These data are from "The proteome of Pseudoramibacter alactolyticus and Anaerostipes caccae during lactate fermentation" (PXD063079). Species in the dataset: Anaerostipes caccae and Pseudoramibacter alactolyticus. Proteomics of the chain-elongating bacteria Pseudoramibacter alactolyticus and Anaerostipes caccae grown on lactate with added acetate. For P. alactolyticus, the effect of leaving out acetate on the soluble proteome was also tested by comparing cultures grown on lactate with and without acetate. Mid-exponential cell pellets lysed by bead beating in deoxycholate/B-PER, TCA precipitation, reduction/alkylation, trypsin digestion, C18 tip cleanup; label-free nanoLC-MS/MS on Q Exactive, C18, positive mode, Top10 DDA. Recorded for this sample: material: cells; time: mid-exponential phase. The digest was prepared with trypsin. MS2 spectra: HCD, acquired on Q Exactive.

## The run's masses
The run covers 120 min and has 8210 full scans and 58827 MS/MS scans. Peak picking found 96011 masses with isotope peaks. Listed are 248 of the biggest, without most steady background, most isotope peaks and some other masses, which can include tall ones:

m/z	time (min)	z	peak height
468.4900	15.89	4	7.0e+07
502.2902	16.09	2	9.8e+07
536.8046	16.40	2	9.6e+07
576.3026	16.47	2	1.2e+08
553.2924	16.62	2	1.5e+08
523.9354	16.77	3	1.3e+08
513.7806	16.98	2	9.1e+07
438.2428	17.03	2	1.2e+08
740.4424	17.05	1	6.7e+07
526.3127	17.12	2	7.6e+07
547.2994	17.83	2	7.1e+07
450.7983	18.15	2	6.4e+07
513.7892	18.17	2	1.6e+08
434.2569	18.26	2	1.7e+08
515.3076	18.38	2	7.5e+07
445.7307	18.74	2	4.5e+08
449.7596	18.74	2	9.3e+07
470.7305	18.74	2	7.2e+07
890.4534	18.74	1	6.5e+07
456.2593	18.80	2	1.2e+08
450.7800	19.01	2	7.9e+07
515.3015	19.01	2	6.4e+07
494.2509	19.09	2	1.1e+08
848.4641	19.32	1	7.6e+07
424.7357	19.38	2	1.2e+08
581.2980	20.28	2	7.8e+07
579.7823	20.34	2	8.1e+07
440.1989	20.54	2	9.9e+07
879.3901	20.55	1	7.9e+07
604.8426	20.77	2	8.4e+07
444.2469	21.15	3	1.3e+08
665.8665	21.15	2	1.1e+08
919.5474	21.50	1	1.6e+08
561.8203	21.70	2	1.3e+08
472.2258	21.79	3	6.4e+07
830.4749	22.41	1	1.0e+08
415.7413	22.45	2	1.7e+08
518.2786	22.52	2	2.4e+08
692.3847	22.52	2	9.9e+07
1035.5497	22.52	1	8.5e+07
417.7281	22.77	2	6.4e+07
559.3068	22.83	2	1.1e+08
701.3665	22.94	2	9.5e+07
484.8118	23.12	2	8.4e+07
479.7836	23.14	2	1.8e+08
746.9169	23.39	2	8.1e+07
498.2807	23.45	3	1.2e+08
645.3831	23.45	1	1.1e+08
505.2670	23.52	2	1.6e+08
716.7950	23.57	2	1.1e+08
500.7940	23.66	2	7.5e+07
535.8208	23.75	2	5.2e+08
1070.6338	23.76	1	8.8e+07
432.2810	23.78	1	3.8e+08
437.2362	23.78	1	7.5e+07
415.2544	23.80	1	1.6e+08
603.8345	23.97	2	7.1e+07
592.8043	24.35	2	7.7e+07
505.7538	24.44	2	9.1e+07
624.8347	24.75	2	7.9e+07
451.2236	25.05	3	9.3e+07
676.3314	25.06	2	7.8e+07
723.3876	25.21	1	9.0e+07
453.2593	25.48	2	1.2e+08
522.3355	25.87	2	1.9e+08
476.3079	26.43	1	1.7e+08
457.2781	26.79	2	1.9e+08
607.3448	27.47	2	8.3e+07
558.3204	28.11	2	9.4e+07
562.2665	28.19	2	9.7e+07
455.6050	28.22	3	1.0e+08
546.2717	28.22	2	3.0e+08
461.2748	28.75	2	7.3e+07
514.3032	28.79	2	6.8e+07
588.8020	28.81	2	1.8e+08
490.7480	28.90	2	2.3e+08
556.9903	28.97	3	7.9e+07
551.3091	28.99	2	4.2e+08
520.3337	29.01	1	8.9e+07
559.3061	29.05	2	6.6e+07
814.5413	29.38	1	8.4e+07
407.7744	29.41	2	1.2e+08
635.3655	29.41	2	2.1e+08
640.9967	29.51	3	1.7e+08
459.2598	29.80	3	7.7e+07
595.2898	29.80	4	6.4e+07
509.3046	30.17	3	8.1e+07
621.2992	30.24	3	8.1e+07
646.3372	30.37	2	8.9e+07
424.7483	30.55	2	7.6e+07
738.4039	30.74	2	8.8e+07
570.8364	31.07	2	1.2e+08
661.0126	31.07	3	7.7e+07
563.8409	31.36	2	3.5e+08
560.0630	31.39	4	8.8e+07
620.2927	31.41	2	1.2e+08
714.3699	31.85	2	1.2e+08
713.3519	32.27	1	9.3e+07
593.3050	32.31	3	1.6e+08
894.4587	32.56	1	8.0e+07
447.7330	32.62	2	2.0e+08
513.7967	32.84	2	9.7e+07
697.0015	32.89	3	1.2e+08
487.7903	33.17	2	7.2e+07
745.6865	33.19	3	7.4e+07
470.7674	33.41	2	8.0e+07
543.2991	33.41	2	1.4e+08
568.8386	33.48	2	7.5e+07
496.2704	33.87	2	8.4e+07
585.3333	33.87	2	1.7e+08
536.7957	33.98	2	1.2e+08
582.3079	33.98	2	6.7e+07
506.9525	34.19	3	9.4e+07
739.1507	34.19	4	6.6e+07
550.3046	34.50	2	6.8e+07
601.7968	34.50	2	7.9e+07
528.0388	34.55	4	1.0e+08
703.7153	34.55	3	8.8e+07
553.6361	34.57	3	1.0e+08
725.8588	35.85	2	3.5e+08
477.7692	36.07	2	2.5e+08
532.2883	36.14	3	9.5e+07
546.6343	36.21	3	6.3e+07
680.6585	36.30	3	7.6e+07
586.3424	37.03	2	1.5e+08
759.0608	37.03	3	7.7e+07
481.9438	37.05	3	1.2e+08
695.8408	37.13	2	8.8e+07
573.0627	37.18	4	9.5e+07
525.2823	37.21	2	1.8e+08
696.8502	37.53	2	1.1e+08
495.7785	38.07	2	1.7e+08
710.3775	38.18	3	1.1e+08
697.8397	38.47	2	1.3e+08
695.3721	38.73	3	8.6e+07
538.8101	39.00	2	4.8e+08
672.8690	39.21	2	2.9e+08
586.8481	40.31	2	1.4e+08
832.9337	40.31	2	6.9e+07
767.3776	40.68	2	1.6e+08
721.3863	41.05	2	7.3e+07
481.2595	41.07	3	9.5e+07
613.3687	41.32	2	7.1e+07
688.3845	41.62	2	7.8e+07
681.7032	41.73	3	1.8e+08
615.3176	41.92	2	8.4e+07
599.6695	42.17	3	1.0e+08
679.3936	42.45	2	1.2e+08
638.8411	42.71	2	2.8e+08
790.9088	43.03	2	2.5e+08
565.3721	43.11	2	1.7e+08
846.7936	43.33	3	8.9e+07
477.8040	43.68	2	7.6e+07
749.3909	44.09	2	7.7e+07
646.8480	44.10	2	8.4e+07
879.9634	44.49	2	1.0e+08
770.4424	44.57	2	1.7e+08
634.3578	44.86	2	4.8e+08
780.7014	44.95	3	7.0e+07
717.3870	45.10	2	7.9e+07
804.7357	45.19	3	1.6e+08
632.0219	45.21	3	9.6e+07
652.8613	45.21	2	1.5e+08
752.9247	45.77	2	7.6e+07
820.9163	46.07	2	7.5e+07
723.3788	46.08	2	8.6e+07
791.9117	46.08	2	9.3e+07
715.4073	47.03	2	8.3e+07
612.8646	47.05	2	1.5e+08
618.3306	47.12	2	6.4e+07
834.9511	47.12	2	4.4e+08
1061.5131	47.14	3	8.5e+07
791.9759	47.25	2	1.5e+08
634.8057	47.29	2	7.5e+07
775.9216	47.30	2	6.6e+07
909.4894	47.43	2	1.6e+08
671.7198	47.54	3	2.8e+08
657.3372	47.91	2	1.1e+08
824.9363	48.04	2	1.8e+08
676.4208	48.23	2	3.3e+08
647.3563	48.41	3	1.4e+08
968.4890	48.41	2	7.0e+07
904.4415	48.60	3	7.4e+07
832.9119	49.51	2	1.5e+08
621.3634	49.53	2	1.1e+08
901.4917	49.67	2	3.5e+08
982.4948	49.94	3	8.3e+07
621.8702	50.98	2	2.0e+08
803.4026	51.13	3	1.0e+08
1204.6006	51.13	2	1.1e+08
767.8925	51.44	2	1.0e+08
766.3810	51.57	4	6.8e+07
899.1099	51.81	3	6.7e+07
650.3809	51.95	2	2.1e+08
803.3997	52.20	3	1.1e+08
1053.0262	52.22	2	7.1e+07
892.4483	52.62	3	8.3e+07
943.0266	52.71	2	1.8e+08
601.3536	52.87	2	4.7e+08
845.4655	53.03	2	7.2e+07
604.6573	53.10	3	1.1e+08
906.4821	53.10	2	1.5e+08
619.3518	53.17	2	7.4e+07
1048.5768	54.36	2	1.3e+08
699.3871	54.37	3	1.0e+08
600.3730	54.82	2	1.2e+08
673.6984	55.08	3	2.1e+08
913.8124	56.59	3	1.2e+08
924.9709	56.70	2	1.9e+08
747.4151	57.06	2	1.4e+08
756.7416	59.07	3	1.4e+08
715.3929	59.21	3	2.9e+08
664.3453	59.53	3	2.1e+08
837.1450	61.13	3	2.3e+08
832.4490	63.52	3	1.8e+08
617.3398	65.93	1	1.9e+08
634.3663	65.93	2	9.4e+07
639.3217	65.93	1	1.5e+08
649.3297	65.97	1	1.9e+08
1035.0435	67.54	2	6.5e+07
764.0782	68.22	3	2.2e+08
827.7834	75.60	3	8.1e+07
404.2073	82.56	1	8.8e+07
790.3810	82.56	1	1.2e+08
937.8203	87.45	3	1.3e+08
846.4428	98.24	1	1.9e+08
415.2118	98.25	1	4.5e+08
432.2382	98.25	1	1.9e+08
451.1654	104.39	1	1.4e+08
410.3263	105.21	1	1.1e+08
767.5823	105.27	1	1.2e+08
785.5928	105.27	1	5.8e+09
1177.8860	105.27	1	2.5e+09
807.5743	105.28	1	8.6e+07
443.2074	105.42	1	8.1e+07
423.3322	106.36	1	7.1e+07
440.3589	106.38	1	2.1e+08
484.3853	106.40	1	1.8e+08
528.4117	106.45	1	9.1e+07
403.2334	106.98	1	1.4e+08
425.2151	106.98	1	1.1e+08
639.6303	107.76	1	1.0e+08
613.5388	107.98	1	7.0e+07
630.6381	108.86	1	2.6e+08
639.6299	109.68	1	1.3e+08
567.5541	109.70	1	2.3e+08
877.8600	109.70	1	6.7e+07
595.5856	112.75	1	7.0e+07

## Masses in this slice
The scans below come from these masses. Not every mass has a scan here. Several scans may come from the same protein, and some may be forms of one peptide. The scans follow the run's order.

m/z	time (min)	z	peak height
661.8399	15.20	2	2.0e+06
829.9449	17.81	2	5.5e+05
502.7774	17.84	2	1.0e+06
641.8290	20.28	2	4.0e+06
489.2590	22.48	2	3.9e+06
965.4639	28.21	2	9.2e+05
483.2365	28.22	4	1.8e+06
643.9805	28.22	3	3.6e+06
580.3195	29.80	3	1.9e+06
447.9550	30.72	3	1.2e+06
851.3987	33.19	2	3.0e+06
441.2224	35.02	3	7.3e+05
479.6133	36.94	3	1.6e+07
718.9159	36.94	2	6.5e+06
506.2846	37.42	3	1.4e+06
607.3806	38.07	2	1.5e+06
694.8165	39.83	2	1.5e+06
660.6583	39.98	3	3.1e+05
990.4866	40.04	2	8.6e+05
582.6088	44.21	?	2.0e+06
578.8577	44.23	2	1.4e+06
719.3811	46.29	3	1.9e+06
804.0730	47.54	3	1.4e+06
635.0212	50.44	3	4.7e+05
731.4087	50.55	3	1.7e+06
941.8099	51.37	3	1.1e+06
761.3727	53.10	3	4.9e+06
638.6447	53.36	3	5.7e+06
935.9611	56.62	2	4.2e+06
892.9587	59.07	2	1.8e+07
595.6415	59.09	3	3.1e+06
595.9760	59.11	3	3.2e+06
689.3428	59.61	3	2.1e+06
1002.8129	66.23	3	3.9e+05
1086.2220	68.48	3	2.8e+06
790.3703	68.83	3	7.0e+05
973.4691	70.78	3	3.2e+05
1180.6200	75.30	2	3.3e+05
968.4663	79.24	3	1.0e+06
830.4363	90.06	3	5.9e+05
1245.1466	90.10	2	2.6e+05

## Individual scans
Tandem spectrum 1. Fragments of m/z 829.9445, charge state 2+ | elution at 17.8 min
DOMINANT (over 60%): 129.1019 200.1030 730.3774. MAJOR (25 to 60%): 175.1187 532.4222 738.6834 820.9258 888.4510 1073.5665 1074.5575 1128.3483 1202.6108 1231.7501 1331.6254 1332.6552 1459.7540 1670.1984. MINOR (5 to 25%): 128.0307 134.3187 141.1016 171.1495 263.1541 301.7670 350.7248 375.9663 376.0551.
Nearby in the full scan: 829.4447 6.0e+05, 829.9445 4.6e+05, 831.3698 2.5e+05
First choice: VVKEEGKENDLLER selected as M+1
ID confidence: strong, 90%
Labelled peaks:
  175.12 y1
  888.45 y7
  1073.57 y9
  1202.61 y10
  1459.75 y12
  730.38 y12(2+)
  171.15 a2
  820.93 p-NH3(2+)

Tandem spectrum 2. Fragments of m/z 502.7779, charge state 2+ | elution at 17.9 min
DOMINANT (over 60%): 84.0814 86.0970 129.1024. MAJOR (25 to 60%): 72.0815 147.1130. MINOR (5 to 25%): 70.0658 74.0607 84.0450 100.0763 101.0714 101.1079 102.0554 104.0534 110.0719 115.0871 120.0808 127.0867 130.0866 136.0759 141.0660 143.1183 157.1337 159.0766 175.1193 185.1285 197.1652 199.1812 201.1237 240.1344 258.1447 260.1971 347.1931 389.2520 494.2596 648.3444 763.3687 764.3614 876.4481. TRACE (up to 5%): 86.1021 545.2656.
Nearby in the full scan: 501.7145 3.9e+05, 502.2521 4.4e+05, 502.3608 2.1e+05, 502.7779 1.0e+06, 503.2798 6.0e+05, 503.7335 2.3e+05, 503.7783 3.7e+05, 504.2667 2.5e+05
First choice: KIDGMIAEK
ID confidence: very strong, 99%
Labelled peaks:
  147.11 y1
  347.19 y3
  648.34 y6
  763.37 y7
  876.45 y8
  545.27 b5
  129.10 y1-H2O
  130.09 y1-NH3
  258.14 y2-H2O
  101.11 a1
  494.26 p-NH3(2+)
  84.05 imm(E-H2O)
  84.08 imm(K-NH3)
  86.10 imm(L/I)
  102.06 imm(E)
  104.05 imm(M)

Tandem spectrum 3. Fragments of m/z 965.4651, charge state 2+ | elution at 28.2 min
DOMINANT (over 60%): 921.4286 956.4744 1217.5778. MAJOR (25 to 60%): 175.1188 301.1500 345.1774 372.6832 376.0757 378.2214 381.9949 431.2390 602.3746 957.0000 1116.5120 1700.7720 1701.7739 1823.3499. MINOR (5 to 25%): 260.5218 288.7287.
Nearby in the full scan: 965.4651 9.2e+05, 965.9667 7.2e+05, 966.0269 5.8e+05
First choice: TKDGPDVTQEELADHFK
ID confidence: strong, 90%
Labelled peaks:
  431.24 y3
  1217.58 y10
  1700.77 y15
  345.18 b3
  301.15 int(KDG)
  1701.77 y15 M+1

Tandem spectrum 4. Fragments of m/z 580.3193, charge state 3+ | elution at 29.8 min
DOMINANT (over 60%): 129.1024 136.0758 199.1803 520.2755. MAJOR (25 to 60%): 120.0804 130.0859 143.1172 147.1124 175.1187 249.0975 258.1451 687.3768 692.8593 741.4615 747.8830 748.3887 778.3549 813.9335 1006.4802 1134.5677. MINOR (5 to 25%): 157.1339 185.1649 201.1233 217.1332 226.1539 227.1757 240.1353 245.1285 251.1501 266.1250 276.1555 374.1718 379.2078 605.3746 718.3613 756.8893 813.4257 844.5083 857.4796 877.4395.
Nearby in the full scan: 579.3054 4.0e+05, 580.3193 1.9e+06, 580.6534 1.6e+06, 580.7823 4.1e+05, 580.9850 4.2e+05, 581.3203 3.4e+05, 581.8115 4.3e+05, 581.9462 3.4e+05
First choice: LLQHLKEVEEPFEK
ID confidence: very strong, 99%
Labelled peaks:
  147.11 y1
  276.16 y2
  520.28 y4
  778.35 y6
  877.44 y7
  1006.48 y8
  1134.57 y9
  692.86 y11(2+)
  756.89 y12(2+)
  813.43 y13(2+)
  227.18 b2
  605.37 b5
  129.10 y1-H2O
  130.09 y1-NH3
  258.15 y2-H2O
  747.88 y12-H2O(2+)
  748.39 y12-NH3(2+)
  844.51 b7-H2O
  199.18 a2
  217.13 int(PF-CO)
  245.13 int(PF)
  251.15 int(HL)
  266.13 int(QH)
  374.17 int(EPF)
  379.21 int(LQH)
  120.08 imm(F)

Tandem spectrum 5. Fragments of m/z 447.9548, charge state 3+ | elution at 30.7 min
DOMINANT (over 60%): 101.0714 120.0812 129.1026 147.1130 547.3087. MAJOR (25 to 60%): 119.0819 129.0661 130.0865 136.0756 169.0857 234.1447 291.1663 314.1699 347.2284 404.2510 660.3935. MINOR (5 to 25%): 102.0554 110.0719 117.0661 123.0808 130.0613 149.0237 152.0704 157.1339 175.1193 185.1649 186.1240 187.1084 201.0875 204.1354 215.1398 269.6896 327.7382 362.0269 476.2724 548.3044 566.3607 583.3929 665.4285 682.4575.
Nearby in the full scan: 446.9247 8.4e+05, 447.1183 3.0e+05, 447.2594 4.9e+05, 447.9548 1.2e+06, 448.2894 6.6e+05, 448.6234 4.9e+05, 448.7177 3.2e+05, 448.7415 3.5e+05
First choice: KKLVNVIAELSK
ID confidence: very strong, 99%
Labelled peaks:
  147.11 y1
  234.14 y2
  347.23 y3
  476.27 y4
  547.31 y5
  660.39 y6
  129.10 b2(2+)
  583.39 b5
  682.46 b6
  130.09 y1-NH3
  566.36 b5-NH3
  665.43 b6-NH3
  314.17 int(IAE)
  102.06 imm(E)

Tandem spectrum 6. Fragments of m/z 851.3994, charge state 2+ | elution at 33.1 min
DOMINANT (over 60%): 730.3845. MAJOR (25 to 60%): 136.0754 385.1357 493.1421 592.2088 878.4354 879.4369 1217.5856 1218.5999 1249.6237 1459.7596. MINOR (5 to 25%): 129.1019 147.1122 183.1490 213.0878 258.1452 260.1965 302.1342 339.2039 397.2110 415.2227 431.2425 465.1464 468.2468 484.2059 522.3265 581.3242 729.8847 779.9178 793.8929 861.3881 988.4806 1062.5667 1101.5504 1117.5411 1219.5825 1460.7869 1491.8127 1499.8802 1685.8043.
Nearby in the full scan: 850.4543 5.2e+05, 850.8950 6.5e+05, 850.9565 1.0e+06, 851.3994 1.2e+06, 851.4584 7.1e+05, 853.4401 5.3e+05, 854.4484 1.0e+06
First choice: DGPDVTQEELADHFK selected as M+1
ID confidence: strong, 85%
Labelled peaks:
  147.11 y1
  431.24 y3
  730.38 y6
  988.48 y8
  1217.59 y10
  385.14 b4
  484.21 b5
  129.10 y1-H2O

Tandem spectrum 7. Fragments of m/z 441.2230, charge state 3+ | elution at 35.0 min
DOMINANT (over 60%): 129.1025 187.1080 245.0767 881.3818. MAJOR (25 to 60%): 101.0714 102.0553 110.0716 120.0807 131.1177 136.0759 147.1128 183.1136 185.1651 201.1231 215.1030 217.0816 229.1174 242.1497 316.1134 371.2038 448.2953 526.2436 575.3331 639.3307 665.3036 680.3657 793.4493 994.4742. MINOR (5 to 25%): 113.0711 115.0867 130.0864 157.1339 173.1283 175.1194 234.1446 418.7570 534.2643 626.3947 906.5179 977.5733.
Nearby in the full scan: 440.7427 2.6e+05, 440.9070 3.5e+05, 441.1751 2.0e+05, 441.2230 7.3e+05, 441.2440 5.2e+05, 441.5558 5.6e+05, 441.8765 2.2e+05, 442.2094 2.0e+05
First choice: LDVLSEMYHSK
ID confidence: very strong, 99%
Labelled peaks:
  147.11 y1
  234.14 y2
  371.20 y3
  534.26 y4
  665.30 y5
  881.38 y7
  994.47 y8
  229.12 b2
  129.10 y1-H2O
  130.09 y1-NH3
  639.33 b6-H2O
  201.12 a2
  102.06 imm(E)
  110.07 imm(H)
  136.08 imm(Y)

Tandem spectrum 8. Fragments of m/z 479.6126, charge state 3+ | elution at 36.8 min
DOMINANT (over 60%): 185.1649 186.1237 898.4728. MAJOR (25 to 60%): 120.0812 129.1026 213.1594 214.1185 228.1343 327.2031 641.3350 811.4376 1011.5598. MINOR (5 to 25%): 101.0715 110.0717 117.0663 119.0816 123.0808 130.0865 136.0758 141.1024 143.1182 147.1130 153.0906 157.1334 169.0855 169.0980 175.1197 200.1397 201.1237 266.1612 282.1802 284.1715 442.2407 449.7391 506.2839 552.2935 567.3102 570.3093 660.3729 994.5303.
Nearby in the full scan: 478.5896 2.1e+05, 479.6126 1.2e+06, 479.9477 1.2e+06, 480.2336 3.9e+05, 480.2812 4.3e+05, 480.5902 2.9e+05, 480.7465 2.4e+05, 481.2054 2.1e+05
First choice: VLNVLSGIAQSAHK
ID confidence: very strong, 99%
Labelled peaks:
  147.11 y1
  284.17 y2
  442.24 y4
  641.34 y6
  811.44 y8
  898.47 y9
  449.74 y9(2+)
  1011.56 y10
  506.28 y10(2+)
  213.16 b2
  327.20 b3
  129.10 y1-H2O
  130.09 y1-NH3
  266.16 y2-H2O
  552.29 y5-H2O
  994.53 y10-NH3
  660.37 y13-H2O(2+)
  185.16 a2
  186.12 int(NV-CO)
  200.14 int(LN-CO)
  201.12 int(LS)
  214.12 int(NV)
  228.13 int(LN)
  101.07 imm(Q)
  110.07 imm(H)

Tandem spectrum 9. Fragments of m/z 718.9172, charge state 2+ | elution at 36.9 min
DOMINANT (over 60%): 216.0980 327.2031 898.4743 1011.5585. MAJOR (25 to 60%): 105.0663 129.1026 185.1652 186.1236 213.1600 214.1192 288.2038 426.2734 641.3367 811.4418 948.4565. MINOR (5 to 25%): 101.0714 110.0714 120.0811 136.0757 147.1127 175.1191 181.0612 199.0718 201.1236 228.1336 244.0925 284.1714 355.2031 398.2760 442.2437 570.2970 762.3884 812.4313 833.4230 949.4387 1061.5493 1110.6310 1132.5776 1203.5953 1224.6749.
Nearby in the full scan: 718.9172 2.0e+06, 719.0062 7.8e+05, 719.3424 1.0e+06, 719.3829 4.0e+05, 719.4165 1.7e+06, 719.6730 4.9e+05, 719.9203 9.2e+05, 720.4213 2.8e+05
The same neutral mass as scan 8, at another charge and at about the same time. Shared peaks include that scan's b3, y1, y2, y4, y6, y8, y9 and y10.
First choice: VLNVLSGIAQSAHK
ID confidence: very strong, 99%
Labelled peaks:
  147.11 y1
  284.17 y2
  442.24 y4
  570.30 y5
  641.34 y6
  811.44 y8
  898.47 y9
  1011.56 y10
  1110.63 y11
  1224.67 y12
  213.16 b2
  327.20 b3
  426.27 b4
  129.10 y1-H2O
  185.17 a2
  398.28 a4
  186.12 int(NV-CO)
  201.12 int(LS)
  214.12 int(NV)
  216.10 int(QS)
  228.13 int(LN)
  101.07 imm(Q)
  110.07 imm(H)

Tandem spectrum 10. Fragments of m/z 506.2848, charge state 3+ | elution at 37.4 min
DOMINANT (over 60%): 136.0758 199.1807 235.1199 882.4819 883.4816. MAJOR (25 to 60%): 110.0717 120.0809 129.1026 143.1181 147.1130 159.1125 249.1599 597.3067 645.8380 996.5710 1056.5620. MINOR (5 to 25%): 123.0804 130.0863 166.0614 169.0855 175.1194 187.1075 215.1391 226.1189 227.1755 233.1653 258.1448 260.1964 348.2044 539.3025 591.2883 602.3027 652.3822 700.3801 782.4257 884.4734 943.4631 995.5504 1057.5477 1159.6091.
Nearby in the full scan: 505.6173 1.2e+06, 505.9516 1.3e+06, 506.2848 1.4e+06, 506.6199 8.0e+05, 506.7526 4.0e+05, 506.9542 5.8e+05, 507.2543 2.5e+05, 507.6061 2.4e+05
First choice: LLPHLENPDEVLK
ID confidence: very strong, 99%
Labelled peaks:
  147.11 y1
  260.20 y2
  700.38 y6
  943.46 y8
  1056.56 y9
  597.31 y10(2+)
  645.84 y11(2+)
  227.18 b2
  129.10 y1-H2O
  130.09 y1-NH3
  199.18 a2
  348.20 int(LPH)
  591.29 int(PHLEN)
  110.07 imm(H)

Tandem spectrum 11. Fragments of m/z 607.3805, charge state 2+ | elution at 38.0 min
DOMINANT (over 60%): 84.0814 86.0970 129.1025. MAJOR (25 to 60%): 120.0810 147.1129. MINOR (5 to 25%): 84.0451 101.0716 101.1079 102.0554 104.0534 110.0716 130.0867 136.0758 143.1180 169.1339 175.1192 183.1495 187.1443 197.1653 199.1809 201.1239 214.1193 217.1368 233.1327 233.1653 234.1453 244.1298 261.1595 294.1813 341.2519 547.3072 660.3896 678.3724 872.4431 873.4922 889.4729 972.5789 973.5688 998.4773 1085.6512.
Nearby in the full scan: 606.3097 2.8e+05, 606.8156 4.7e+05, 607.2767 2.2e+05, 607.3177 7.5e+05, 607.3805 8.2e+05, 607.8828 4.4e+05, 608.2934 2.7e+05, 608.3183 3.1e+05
Against scan 5, this peptide measures about 128.10 Da lighter. Recurring here: scan 5's y1, y2, y5 and y6.
First choice: KLVNVIAELSK
ID confidence: very strong, 99%
Labelled peaks:
  147.11 y1
  234.15 y2
  547.31 y5
  660.39 y6
  873.49 y8
  972.58 y9
  1085.65 y10
  341.25 b3
  129.10 y1-H2O
  130.09 y1-NH3
  101.11 a1
  84.05 imm(E-H2O)
  84.08 imm(K-NH3)
  86.10 imm(L/I)
  102.06 imm(E)

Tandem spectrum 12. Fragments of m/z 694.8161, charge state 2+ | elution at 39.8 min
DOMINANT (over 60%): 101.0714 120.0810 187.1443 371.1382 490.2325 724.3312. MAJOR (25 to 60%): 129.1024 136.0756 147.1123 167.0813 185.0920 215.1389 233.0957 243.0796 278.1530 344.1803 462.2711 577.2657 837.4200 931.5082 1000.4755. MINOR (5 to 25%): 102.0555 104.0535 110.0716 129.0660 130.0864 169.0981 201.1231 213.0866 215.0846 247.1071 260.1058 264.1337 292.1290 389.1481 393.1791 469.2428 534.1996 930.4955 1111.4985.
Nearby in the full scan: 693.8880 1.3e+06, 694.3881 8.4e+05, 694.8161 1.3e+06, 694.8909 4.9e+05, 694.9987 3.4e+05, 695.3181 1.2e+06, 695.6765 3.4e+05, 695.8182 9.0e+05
First choice: EMQYIFSPDMK
ID confidence: very strong, 99%
Labelled peaks:
  147.11 y1
  278.15 y2
  393.18 y3
  490.23 y4
  577.27 y5
  724.33 y6
  837.42 y7
  1000.48 y8
  389.15 b3
  129.10 y1-H2O
  130.09 y1-NH3
  243.08 b2-H2O
  371.14 b3-H2O
  534.20 b4-H2O
  102.06 a1
  233.10 a2
  167.08 int(SP-H2O)
  185.09 int(SP)
  213.09 int(PD)
  260.11 int(MQ)
  264.13 int(QY-CO)
  292.13 int(QY)
  101.07 imm(Q)
  104.05 imm(M)
  120.08 imm(F)
  136.08 imm(Y)

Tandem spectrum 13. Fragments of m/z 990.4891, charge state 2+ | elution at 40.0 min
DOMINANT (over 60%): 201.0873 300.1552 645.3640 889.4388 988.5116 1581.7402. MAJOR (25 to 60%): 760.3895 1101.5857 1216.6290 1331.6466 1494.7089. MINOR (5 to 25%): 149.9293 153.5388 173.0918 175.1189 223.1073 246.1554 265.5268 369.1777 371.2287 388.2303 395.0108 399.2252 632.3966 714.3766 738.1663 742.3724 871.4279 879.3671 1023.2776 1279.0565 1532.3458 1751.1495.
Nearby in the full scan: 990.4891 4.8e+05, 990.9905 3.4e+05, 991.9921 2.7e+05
First choice: AEVVSYDDLVEN(deam)GSIAAAR
ID confidence: very strong, 99%
Labelled peaks:
  175.12 y1
  246.16 y2
  388.23 y4
  645.36 y7
  760.39 y8
  889.44 y9
  988.51 y10
  1101.59 y11
  1216.63 y12
  1331.65 y13
  1494.71 y14
  1581.74 y15
  201.09 b2
  300.16 b3
  399.23 b4
  879.37 b8
  742.37 y8-H2O
  871.43 y9-H2O
  173.09 a2
  371.23 a4

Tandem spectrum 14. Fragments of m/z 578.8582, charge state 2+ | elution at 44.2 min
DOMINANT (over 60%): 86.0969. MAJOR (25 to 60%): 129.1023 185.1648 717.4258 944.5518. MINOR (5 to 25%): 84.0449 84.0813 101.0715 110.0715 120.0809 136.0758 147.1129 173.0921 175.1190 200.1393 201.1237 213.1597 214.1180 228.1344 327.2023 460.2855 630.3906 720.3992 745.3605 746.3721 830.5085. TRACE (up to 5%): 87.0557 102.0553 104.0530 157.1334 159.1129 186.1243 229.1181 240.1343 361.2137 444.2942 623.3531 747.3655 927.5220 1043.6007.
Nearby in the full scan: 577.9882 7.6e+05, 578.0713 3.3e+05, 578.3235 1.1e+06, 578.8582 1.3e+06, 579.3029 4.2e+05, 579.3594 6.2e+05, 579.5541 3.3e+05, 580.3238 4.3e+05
First choice: IVNLSSVVGLR
ID confidence: very strong, 99%
Labelled peaks:
  175.12 y1
  444.29 y4
  630.39 y6
  717.43 y7
  830.51 y8
  944.55 y9
  213.16 b2
  327.20 b3
  927.52 y9-NH3
  185.16 a2
  186.12 int(VN-CO)
  200.14 int(NL-CO)
  201.12 int(LS)
  214.12 int(VN)
  228.13 int(NL)
  86.10 imm(L/I)
  87.06 imm(N)

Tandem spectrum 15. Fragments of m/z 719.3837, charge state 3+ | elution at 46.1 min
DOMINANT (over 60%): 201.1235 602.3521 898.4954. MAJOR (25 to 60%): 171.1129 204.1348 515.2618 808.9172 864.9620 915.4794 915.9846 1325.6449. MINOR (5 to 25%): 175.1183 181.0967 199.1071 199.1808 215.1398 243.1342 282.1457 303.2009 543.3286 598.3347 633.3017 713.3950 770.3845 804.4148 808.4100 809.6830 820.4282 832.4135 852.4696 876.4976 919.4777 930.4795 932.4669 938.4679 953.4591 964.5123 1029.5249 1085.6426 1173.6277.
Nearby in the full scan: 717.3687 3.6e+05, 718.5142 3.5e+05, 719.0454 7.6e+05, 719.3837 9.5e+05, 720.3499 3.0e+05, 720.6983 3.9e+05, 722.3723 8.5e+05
First choice: DLPTLGFTHFQPAQPTTVGK selected as M+1
ID confidence: strong, 90%
Labelled peaks:
  204.13 y2
  303.20 y3
  602.35 y6
  898.50 y9
  1173.63 y11
  808.41 y15(2+)
  864.96 y16(2+)
  915.48 y17(2+)
  713.40 y7-NH3
  201.12 a2
  171.11 int(LG)
  181.10 int(PT-H2O)
  199.11 int(PT)
  215.14 int(TL)
  808.92 y15(2+) M+1
  915.98 y17(2+) M+1

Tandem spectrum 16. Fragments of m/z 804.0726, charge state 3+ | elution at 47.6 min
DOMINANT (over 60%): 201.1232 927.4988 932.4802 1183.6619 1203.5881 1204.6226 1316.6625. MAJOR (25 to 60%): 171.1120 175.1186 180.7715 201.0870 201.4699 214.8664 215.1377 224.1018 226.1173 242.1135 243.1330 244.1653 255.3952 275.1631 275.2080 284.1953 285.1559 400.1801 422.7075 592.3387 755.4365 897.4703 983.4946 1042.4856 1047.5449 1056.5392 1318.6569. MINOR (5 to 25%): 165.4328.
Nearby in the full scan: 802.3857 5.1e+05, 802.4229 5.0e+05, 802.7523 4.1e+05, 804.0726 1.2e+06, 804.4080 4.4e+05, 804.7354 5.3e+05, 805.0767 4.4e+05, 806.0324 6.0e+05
First choice: GTTGTQASFLELFEGDHETIKK selected as M+1
ID confidence: strong, 90%
Labelled peaks:
  275.21 y2
  755.44 y6
  927.50 y8
  1056.54 y9
  1203.59 y10
  1316.66 y11
  932.48 y16(2+)
  242.11 b3-H2O
  400.18 b5-H2O

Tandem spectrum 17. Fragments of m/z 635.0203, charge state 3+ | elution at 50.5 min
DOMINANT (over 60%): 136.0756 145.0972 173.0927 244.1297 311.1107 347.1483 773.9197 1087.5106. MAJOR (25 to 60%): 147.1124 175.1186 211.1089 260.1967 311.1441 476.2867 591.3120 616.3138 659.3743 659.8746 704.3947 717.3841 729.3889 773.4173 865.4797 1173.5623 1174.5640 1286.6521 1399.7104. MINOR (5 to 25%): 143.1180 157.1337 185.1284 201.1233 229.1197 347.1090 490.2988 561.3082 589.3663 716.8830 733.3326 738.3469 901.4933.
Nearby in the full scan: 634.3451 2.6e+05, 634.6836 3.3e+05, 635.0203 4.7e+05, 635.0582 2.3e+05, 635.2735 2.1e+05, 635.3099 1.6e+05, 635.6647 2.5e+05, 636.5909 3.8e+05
First choice: no confident match

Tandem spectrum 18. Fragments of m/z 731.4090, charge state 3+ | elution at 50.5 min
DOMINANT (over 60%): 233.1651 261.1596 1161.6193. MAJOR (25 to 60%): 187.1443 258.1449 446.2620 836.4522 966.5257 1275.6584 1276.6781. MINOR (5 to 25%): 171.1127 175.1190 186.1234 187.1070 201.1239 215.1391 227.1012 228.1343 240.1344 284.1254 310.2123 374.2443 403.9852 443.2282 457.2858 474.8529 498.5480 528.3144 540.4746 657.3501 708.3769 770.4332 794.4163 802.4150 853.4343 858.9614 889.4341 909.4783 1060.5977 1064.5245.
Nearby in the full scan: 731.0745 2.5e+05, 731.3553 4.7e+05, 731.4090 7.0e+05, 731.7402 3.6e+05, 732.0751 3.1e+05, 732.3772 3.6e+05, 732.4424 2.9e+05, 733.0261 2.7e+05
First choice: FLLTLAEKNPDINYIGIEK selected as M+1
ID confidence: strong, 90%
Labelled peaks:
  446.26 y4
  836.45 y7
  1161.62 y10
  1275.66 y11
  802.42 y14(2+)
  858.96 y15(2+)
  909.48 y16(2+)
  261.16 b2
  374.24 b3
  258.14 y2-H2O
  457.29 b4-H2O
  233.17 a2
  171.11 int(IG)
  187.14 int(LT-CO)
  215.14 int(LT)
  228.13 int(IN)
  443.23 int(AEKN)

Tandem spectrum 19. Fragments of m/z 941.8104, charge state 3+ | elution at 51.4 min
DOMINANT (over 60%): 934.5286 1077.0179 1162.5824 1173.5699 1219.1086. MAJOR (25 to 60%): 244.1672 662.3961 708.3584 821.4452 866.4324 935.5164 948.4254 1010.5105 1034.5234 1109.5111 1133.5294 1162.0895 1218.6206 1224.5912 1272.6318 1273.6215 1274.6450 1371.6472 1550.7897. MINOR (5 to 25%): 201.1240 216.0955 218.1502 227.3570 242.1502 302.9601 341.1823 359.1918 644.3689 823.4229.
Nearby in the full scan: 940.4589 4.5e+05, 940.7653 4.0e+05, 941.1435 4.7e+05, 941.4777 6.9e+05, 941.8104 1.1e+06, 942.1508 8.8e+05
First choice: GIIHLGATSC(cam)YVGDNTDIIIM(ox)TEALK selected as M+2
ID confidence: moderate, 70%
Alternative assignments: GIIHLGATSC(cam)YVGDN(deam)TDIIIM(ox)TEALK selected as M+1, very weak, 15%
Labelled peaks under the best match:
  708.36 y6
  821.45 y7
  934.53 y8
  662.40 b7
  1010.51 b10
  1173.57 b11
  1272.63 b12
  242.15 int(LGA)

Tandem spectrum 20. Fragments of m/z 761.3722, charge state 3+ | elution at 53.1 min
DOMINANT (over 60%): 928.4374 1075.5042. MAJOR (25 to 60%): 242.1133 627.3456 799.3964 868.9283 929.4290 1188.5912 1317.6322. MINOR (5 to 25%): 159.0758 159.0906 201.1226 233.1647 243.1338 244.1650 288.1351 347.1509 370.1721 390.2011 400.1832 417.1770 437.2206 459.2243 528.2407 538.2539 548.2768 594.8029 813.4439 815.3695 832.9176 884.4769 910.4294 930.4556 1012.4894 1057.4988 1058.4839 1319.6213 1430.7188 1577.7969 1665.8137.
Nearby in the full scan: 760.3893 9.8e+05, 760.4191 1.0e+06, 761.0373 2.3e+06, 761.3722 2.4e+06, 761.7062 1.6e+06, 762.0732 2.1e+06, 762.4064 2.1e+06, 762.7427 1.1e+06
First choice: GTTGTQASFLELFEGDHETIK selected as M+1
ID confidence: very strong, 99%
Labelled peaks:
  627.35 y5
  799.40 y7
  928.44 y8
  1075.50 y9
  538.25 y9(2+)
  1188.59 y10
  594.80 y10(2+)
  1317.63 y11
  1430.72 y12
  1577.80 y13
  832.92 y14(2+)
  159.08 b2
  910.43 y8-H2O
  1057.50 y9-H2O
  1058.48 y9-NH3
  242.11 b3-H2O
  400.18 b5-H2O
  528.24 b6-H2O
  243.13 int(LE)
  390.20 int(FLE)

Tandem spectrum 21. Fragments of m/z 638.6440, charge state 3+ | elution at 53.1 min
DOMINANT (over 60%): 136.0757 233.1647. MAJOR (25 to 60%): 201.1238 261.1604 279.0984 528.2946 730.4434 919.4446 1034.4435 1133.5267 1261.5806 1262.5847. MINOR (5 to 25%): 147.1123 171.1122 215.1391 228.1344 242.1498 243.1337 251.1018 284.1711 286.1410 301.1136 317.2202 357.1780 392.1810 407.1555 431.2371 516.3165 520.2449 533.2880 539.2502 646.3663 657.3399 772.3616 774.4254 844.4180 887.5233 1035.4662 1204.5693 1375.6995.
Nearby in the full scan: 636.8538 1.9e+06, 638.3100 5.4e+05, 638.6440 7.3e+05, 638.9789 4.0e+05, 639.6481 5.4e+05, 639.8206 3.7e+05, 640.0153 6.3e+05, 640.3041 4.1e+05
First choice: unidentified

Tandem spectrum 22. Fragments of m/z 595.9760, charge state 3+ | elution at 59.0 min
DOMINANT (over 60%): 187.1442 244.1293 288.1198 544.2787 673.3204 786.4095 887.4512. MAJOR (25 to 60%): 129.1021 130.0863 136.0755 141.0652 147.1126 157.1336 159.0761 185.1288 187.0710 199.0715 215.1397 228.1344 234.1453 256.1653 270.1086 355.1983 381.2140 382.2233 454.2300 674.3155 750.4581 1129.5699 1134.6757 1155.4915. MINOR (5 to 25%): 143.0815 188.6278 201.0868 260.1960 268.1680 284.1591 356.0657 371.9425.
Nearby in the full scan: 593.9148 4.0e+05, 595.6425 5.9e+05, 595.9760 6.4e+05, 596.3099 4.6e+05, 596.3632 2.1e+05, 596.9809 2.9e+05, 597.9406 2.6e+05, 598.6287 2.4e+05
First choice: ADTIAALNQTIEYFSK selected as M+1
ID confidence: very strong, 99%
Labelled peaks:
  147.11 y1
  234.15 y2
  381.21 y3
  544.28 y4
  673.32 y5
  786.41 y6
  887.45 y7
  187.07 b2
  288.12 b3
  129.10 y1-H2O
  130.09 y1-NH3
  270.11 b3-H2O
  454.23 b5-H2O
  159.08 a2
  143.08 int(AA)
  157.13 int(IA-CO)
  185.13 int(IA)
  187.14 int(TI-CO)
  215.14 int(TI)
  228.13 int(LN)
  256.17 int(IAA)
  136.08 imm(Y)

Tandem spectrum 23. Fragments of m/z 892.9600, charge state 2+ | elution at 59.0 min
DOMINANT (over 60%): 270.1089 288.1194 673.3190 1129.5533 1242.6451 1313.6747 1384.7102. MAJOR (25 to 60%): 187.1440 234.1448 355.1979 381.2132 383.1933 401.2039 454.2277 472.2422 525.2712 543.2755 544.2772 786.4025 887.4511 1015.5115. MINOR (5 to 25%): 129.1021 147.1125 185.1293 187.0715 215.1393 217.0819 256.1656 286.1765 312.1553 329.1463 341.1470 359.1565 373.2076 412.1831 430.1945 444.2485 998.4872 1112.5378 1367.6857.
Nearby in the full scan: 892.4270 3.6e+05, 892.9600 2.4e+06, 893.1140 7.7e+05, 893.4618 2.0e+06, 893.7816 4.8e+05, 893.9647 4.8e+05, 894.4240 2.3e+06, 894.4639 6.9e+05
First choice: ADTIAALNQTIEYFSK
ID confidence: very strong, 99%
Labelled peaks:
  147.11 y1
  234.14 y2
  381.21 y3
  544.28 y4
  673.32 y5
  786.40 y6
  887.45 y7
  1015.51 y8
  1129.55 y9
  1242.65 y10
  1313.67 y11
  1384.71 y12
  187.07 b2
  288.12 b3
  401.20 b4
  472.24 b5
  543.28 b6
  129.10 y1-H2O
  998.49 y8-NH3
  1367.69 y12-NH3
  270.11 b3-H2O
  383.19 b4-H2O
  454.23 b5-H2O
  525.27 b6-H2O
  373.21 a4
  444.25 a5
  185.13 int(IA)
  187.14 int(TI-CO)
  215.14 int(TI)
  217.08 int(DT)
  256.17 int(IAA)
  286.18 int(TIA)

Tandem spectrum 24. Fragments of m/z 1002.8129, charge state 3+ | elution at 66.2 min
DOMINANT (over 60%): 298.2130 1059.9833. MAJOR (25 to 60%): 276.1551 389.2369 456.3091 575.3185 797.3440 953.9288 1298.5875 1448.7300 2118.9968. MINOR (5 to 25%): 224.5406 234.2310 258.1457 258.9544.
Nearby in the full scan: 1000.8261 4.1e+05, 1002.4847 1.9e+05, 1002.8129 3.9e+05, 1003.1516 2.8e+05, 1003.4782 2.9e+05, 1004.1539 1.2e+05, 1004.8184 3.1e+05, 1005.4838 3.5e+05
First choice: AIIIDTM(ox)IPDC(cam)HYGGLTDEVAEWLEK selected as M+1
ID confidence: weak, 60%
Labelled peaks:
  276.16 y2
  389.24 y3
  575.32 y4
  953.93 y16(2+)
  1059.98 y18(2+)
  298.21 b3
  258.15 y2-H2O

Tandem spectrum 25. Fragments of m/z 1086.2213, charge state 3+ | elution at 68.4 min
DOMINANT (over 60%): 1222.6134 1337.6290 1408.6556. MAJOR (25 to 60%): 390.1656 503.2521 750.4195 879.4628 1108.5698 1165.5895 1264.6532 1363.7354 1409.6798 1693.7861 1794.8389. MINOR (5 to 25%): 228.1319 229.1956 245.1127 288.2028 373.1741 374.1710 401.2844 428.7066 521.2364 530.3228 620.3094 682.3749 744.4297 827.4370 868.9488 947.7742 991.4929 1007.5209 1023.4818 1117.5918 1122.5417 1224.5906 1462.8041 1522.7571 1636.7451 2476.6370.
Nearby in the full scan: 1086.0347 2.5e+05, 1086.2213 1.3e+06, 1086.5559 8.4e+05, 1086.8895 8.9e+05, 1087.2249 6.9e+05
First choice: LKPYELPEFFVVTGDLADGGTQEGYEIIR
ID confidence: very strong, 99%
Labelled peaks:
  288.20 y2
  401.28 y3
  530.32 y4
  750.42 y6
  879.46 y7
  1007.52 y8
  1108.57 y9
  1165.59 y10
  1222.61 y11
  1337.63 y12
  1408.66 y13
  1693.79 y16
  1794.84 y17
  744.43 b6
  1117.59 b9
  1264.65 b10
  1363.74 b11
  682.37 b11(2+)
  1462.80 b12
  373.17 int(VTGD)
  374.17 int(PEF)
  390.17 int(PYE)
  503.25 int(PYEL)
  521.24 int(PEFF)
  620.31 int(PEFFV)

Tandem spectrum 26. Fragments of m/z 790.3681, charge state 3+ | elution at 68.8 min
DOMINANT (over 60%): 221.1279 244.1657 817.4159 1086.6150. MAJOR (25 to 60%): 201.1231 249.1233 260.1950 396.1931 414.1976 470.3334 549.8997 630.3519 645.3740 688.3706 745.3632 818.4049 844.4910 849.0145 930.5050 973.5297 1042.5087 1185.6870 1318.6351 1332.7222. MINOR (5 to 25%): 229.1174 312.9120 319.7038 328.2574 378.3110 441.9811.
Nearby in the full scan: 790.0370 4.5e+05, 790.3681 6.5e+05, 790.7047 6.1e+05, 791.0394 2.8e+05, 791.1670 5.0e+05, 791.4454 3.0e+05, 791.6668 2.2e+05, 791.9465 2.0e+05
First choice: IANDPSFGM(ox)TMEQLEAIMEPK selected as M+1
ID confidence: moderate, 65%
Alternative assignments: IANDPSFGMTM(ox)EQLEAIMEPK selected as M+1, very weak, 15%; IANDP(ox)SFGMTMEQLEAIMEPK selected as M+1, very weak, 10%
Labelled peaks under the best match:
  244.17 y2
  688.37 y6
  817.42 y7
  930.51 y8
  1318.64 y11
  414.20 b4
  745.36 b7
  396.19 b4-H2O

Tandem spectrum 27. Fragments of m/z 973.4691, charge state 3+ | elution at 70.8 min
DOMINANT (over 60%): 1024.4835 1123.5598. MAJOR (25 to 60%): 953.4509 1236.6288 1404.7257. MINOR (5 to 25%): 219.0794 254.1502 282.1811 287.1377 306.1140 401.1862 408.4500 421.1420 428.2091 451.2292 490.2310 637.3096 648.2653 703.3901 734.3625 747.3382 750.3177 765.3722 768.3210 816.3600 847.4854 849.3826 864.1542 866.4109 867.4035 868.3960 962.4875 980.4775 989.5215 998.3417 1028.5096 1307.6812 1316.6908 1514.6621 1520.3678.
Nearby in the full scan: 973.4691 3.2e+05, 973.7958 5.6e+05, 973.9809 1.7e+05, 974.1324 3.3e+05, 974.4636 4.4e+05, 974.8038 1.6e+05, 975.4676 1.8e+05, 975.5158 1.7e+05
First choice: M(ox)ASLADYVISDAM(ox)NPALVASTQWFER
ID confidence: strong, 90%
Labelled peaks:
  451.23 y3
  637.31 y4
  765.37 y5
  866.41 y6
  953.45 y7
  1024.48 y8
  1123.56 y9
  1236.63 y10
  1307.68 y11
  1404.73 y12
  219.08 b2
  306.11 b3
  490.23 b5
  768.32 b7
  867.40 b8
  980.48 b9
  1514.66 b14
  287.14 y2-NH3
  401.19 b4-H2O
  750.32 b7-H2O
  849.38 b8-H2O
  282.18 int(PAL)
  421.14 int(SDAM(ox))

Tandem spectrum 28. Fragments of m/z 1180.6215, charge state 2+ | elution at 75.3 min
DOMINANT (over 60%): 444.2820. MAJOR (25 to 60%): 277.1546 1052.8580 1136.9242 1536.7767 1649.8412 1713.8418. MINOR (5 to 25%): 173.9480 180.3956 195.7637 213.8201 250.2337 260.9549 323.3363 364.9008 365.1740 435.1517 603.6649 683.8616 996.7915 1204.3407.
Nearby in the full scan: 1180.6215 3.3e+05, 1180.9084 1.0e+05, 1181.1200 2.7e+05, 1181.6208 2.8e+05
First choice: YLYASLISDYLNC(cam)NLIPSIK
ID confidence: weak, 60%
Labelled peaks:
  444.28 y4
  1536.78 y13
  1649.84 y14
  277.15 b2

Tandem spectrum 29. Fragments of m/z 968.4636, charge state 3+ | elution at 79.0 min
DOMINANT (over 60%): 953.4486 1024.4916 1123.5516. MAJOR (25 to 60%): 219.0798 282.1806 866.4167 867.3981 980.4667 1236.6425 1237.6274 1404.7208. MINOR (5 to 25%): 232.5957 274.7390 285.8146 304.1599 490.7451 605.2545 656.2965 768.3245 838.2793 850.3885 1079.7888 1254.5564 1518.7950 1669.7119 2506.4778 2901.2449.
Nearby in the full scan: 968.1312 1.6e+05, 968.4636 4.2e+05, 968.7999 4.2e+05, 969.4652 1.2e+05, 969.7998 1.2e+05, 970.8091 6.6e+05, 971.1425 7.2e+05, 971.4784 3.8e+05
First choice: M(ox)ASLADYVISDAMNPALVASTQWFER selected as M+1
ID confidence: strong, 90%
Alternative assignments: M(ox)ASLADYVISDAMN(deam)PALVASTQWFER, very weak, 10%
Labelled peaks under the best match:
  304.16 y2
  866.42 y6
  953.45 y7
  1024.49 y8
  1123.55 y9
  1236.64 y10
  1404.72 y12
  1518.80 y13
  219.08 b2
  605.25 b6
  768.32 b7
  867.40 b8
  980.47 b9
  282.18 int(PAL)

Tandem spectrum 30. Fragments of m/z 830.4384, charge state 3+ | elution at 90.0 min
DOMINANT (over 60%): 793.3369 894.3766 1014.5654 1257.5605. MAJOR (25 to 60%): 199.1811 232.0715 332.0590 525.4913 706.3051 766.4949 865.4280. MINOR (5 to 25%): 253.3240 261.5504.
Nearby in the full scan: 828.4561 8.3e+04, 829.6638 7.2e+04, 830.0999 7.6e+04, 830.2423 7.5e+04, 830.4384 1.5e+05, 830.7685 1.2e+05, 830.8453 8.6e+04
First choice: LISASYSLLGLISYLTSGEDETR selected as M+1
ID confidence: weak, 60%
Labelled peaks:
  706.31 y6
  793.34 y7
  894.38 y8
  1257.56 y11
  199.18 a2

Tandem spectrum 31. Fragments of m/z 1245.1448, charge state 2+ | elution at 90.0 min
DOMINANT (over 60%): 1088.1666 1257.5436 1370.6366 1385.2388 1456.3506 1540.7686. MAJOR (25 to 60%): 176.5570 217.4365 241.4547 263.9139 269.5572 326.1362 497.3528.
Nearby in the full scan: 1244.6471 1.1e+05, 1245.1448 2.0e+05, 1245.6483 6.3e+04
First choice: LISASYSLLGLISYLTSGEDETR selected as M+1
ID confidence: weak, 60%
Labelled peaks:
  1257.54 y11
  1370.64 y12
  1540.77 y14

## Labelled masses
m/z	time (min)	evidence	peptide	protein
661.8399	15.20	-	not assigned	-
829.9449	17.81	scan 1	VVKEEGKENDLLER selected as M+1	purB
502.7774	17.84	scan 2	KIDGMIAEK	purB
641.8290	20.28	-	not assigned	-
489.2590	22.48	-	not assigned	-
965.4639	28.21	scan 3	TKDGPDVTQEELADHFK	Ser/Thr phosphatase family protein (B0MCX9)
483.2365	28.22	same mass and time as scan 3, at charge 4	TKDGPDVTQEELADHFK	Ser/Thr phosphatase family protein (B0MCX9)
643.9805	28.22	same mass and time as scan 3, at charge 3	TKDGPDVTQEELADHFK	Ser/Thr phosphatase family protein (B0MCX9)
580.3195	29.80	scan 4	LLQHLKEVEEPFEK	purB
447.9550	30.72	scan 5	KKLVNVIAELSK	purB
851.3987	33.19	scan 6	DGPDVTQEELADHFK selected as M+1	Ser/Thr phosphatase family protein (B0MCX9)
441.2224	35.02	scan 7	LDVLSEMYHSK	ychF
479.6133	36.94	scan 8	VLNVLSGIAQSAHK	purB
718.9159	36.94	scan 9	VLNVLSGIAQSAHK	purB
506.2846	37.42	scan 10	LLPHLENPDEVLK	AB hydrolase-1 domain-containing protein (B0MH48)
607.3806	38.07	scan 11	KLVNVIAELSK	purB
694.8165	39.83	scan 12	EMQYIFSPDMK	purB
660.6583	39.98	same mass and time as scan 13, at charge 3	AEVVSYDDLVEN(deam)GSIAAAR	ychF
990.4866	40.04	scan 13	AEVVSYDDLVEN(deam)GSIAAAR	ychF
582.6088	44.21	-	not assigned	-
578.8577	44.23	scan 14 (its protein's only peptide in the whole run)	IVNLSSVVGLR	fabG (rests on one peptide)
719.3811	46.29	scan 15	DLPTLGFTHFQPAQPTTVGK selected as M+1	purB
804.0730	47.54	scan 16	GTTGTQASFLELFEGDHETIKK selected as M+1	purB
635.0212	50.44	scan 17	not assigned	-
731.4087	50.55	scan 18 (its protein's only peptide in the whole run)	FLLTLAEKNPDINYIGIEK selected as M+1	trmB (rests on one peptide)
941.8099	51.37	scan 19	GIIHLGATSC(cam)YVGDNTDIIIM(ox)TEALK selected as M+2 (uncertain)	purB
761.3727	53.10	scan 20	GTTGTQASFLELFEGDHETIK selected as M+1	purB
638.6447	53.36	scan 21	not assigned	-
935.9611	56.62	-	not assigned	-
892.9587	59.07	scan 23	ADTIAALNQTIEYFSK	Ser/Thr phosphatase family protein (B0MCX9)
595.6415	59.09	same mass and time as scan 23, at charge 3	ADTIAALNQTIEYFSK	Ser/Thr phosphatase family protein (B0MCX9)
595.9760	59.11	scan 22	ADTIAALNQTIEYFSK selected as M+1	Ser/Thr phosphatase family protein (B0MCX9)
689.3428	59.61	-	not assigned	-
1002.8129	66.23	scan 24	AIIIDTM(ox)IPDC(cam)HYGGLTDEVAEWLEK selected as M+1 (uncertain)	Ser/Thr phosphatase family protein (B0MCX9), if the peptide is right
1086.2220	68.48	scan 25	LKPYELPEFFVVTGDLADGGTQEGYEIIR	Ser/Thr phosphatase family protein (B0MCX9)
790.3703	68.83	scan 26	IANDPSFGM(ox)TMEQLEAIMEPK selected as M+1 (site uncertain)	purB
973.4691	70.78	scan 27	M(ox)ASLADYVISDAM(ox)NPALVASTQWFER	purB
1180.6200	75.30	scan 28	YLYASLISDYLNC(cam)NLIPSIK (uncertain)	AB hydrolase-1 domain-containing protein (B0MH48), if the peptide is right
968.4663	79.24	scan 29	M(ox)ASLADYVISDAMNPALVASTQWFER selected as M+1	purB
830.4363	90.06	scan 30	LISASYSLLGLISYLTSGEDETR selected as M+1 (uncertain)	ychF, if the peptide is right
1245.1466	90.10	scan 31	LISASYSLLGLISYLTSGEDETR selected as M+1 (uncertain)	ychF, if the peptide is right

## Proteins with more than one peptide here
- Scans 1, 2, 4, 5, 8, 9, 11, 12, 15, 16, 19, 20, 26, 27 and 29: 13 peptides of Adenylosuccinate lyase (purB, B0MBN7, Anaerostipes caccae). These scans cover residues 17-27, 96-121, 125-136, 143-162, 192-221, 243-256, 263-276, 296-321 and 405-439 of its 476 residues.
- Scans 3, 6, 22, 23 and 25: 4 peptides of Ser/Thr phosphatase family protein (ANACAC_01421, B0MCX9, Anaerostipes caccae). These scans cover residues 22-66 and 225-241 of its 291 residues. Scan 24 may belong here too.
- Scans 7 and 13: 2 peptides of Ribosome-binding ATPase YchF (ychF, B0M8Y9, Anaerostipes caccae). These scans cover residues 60-70 and 332-350 of its 376 residues. Scans 30 and 31 may belong here too.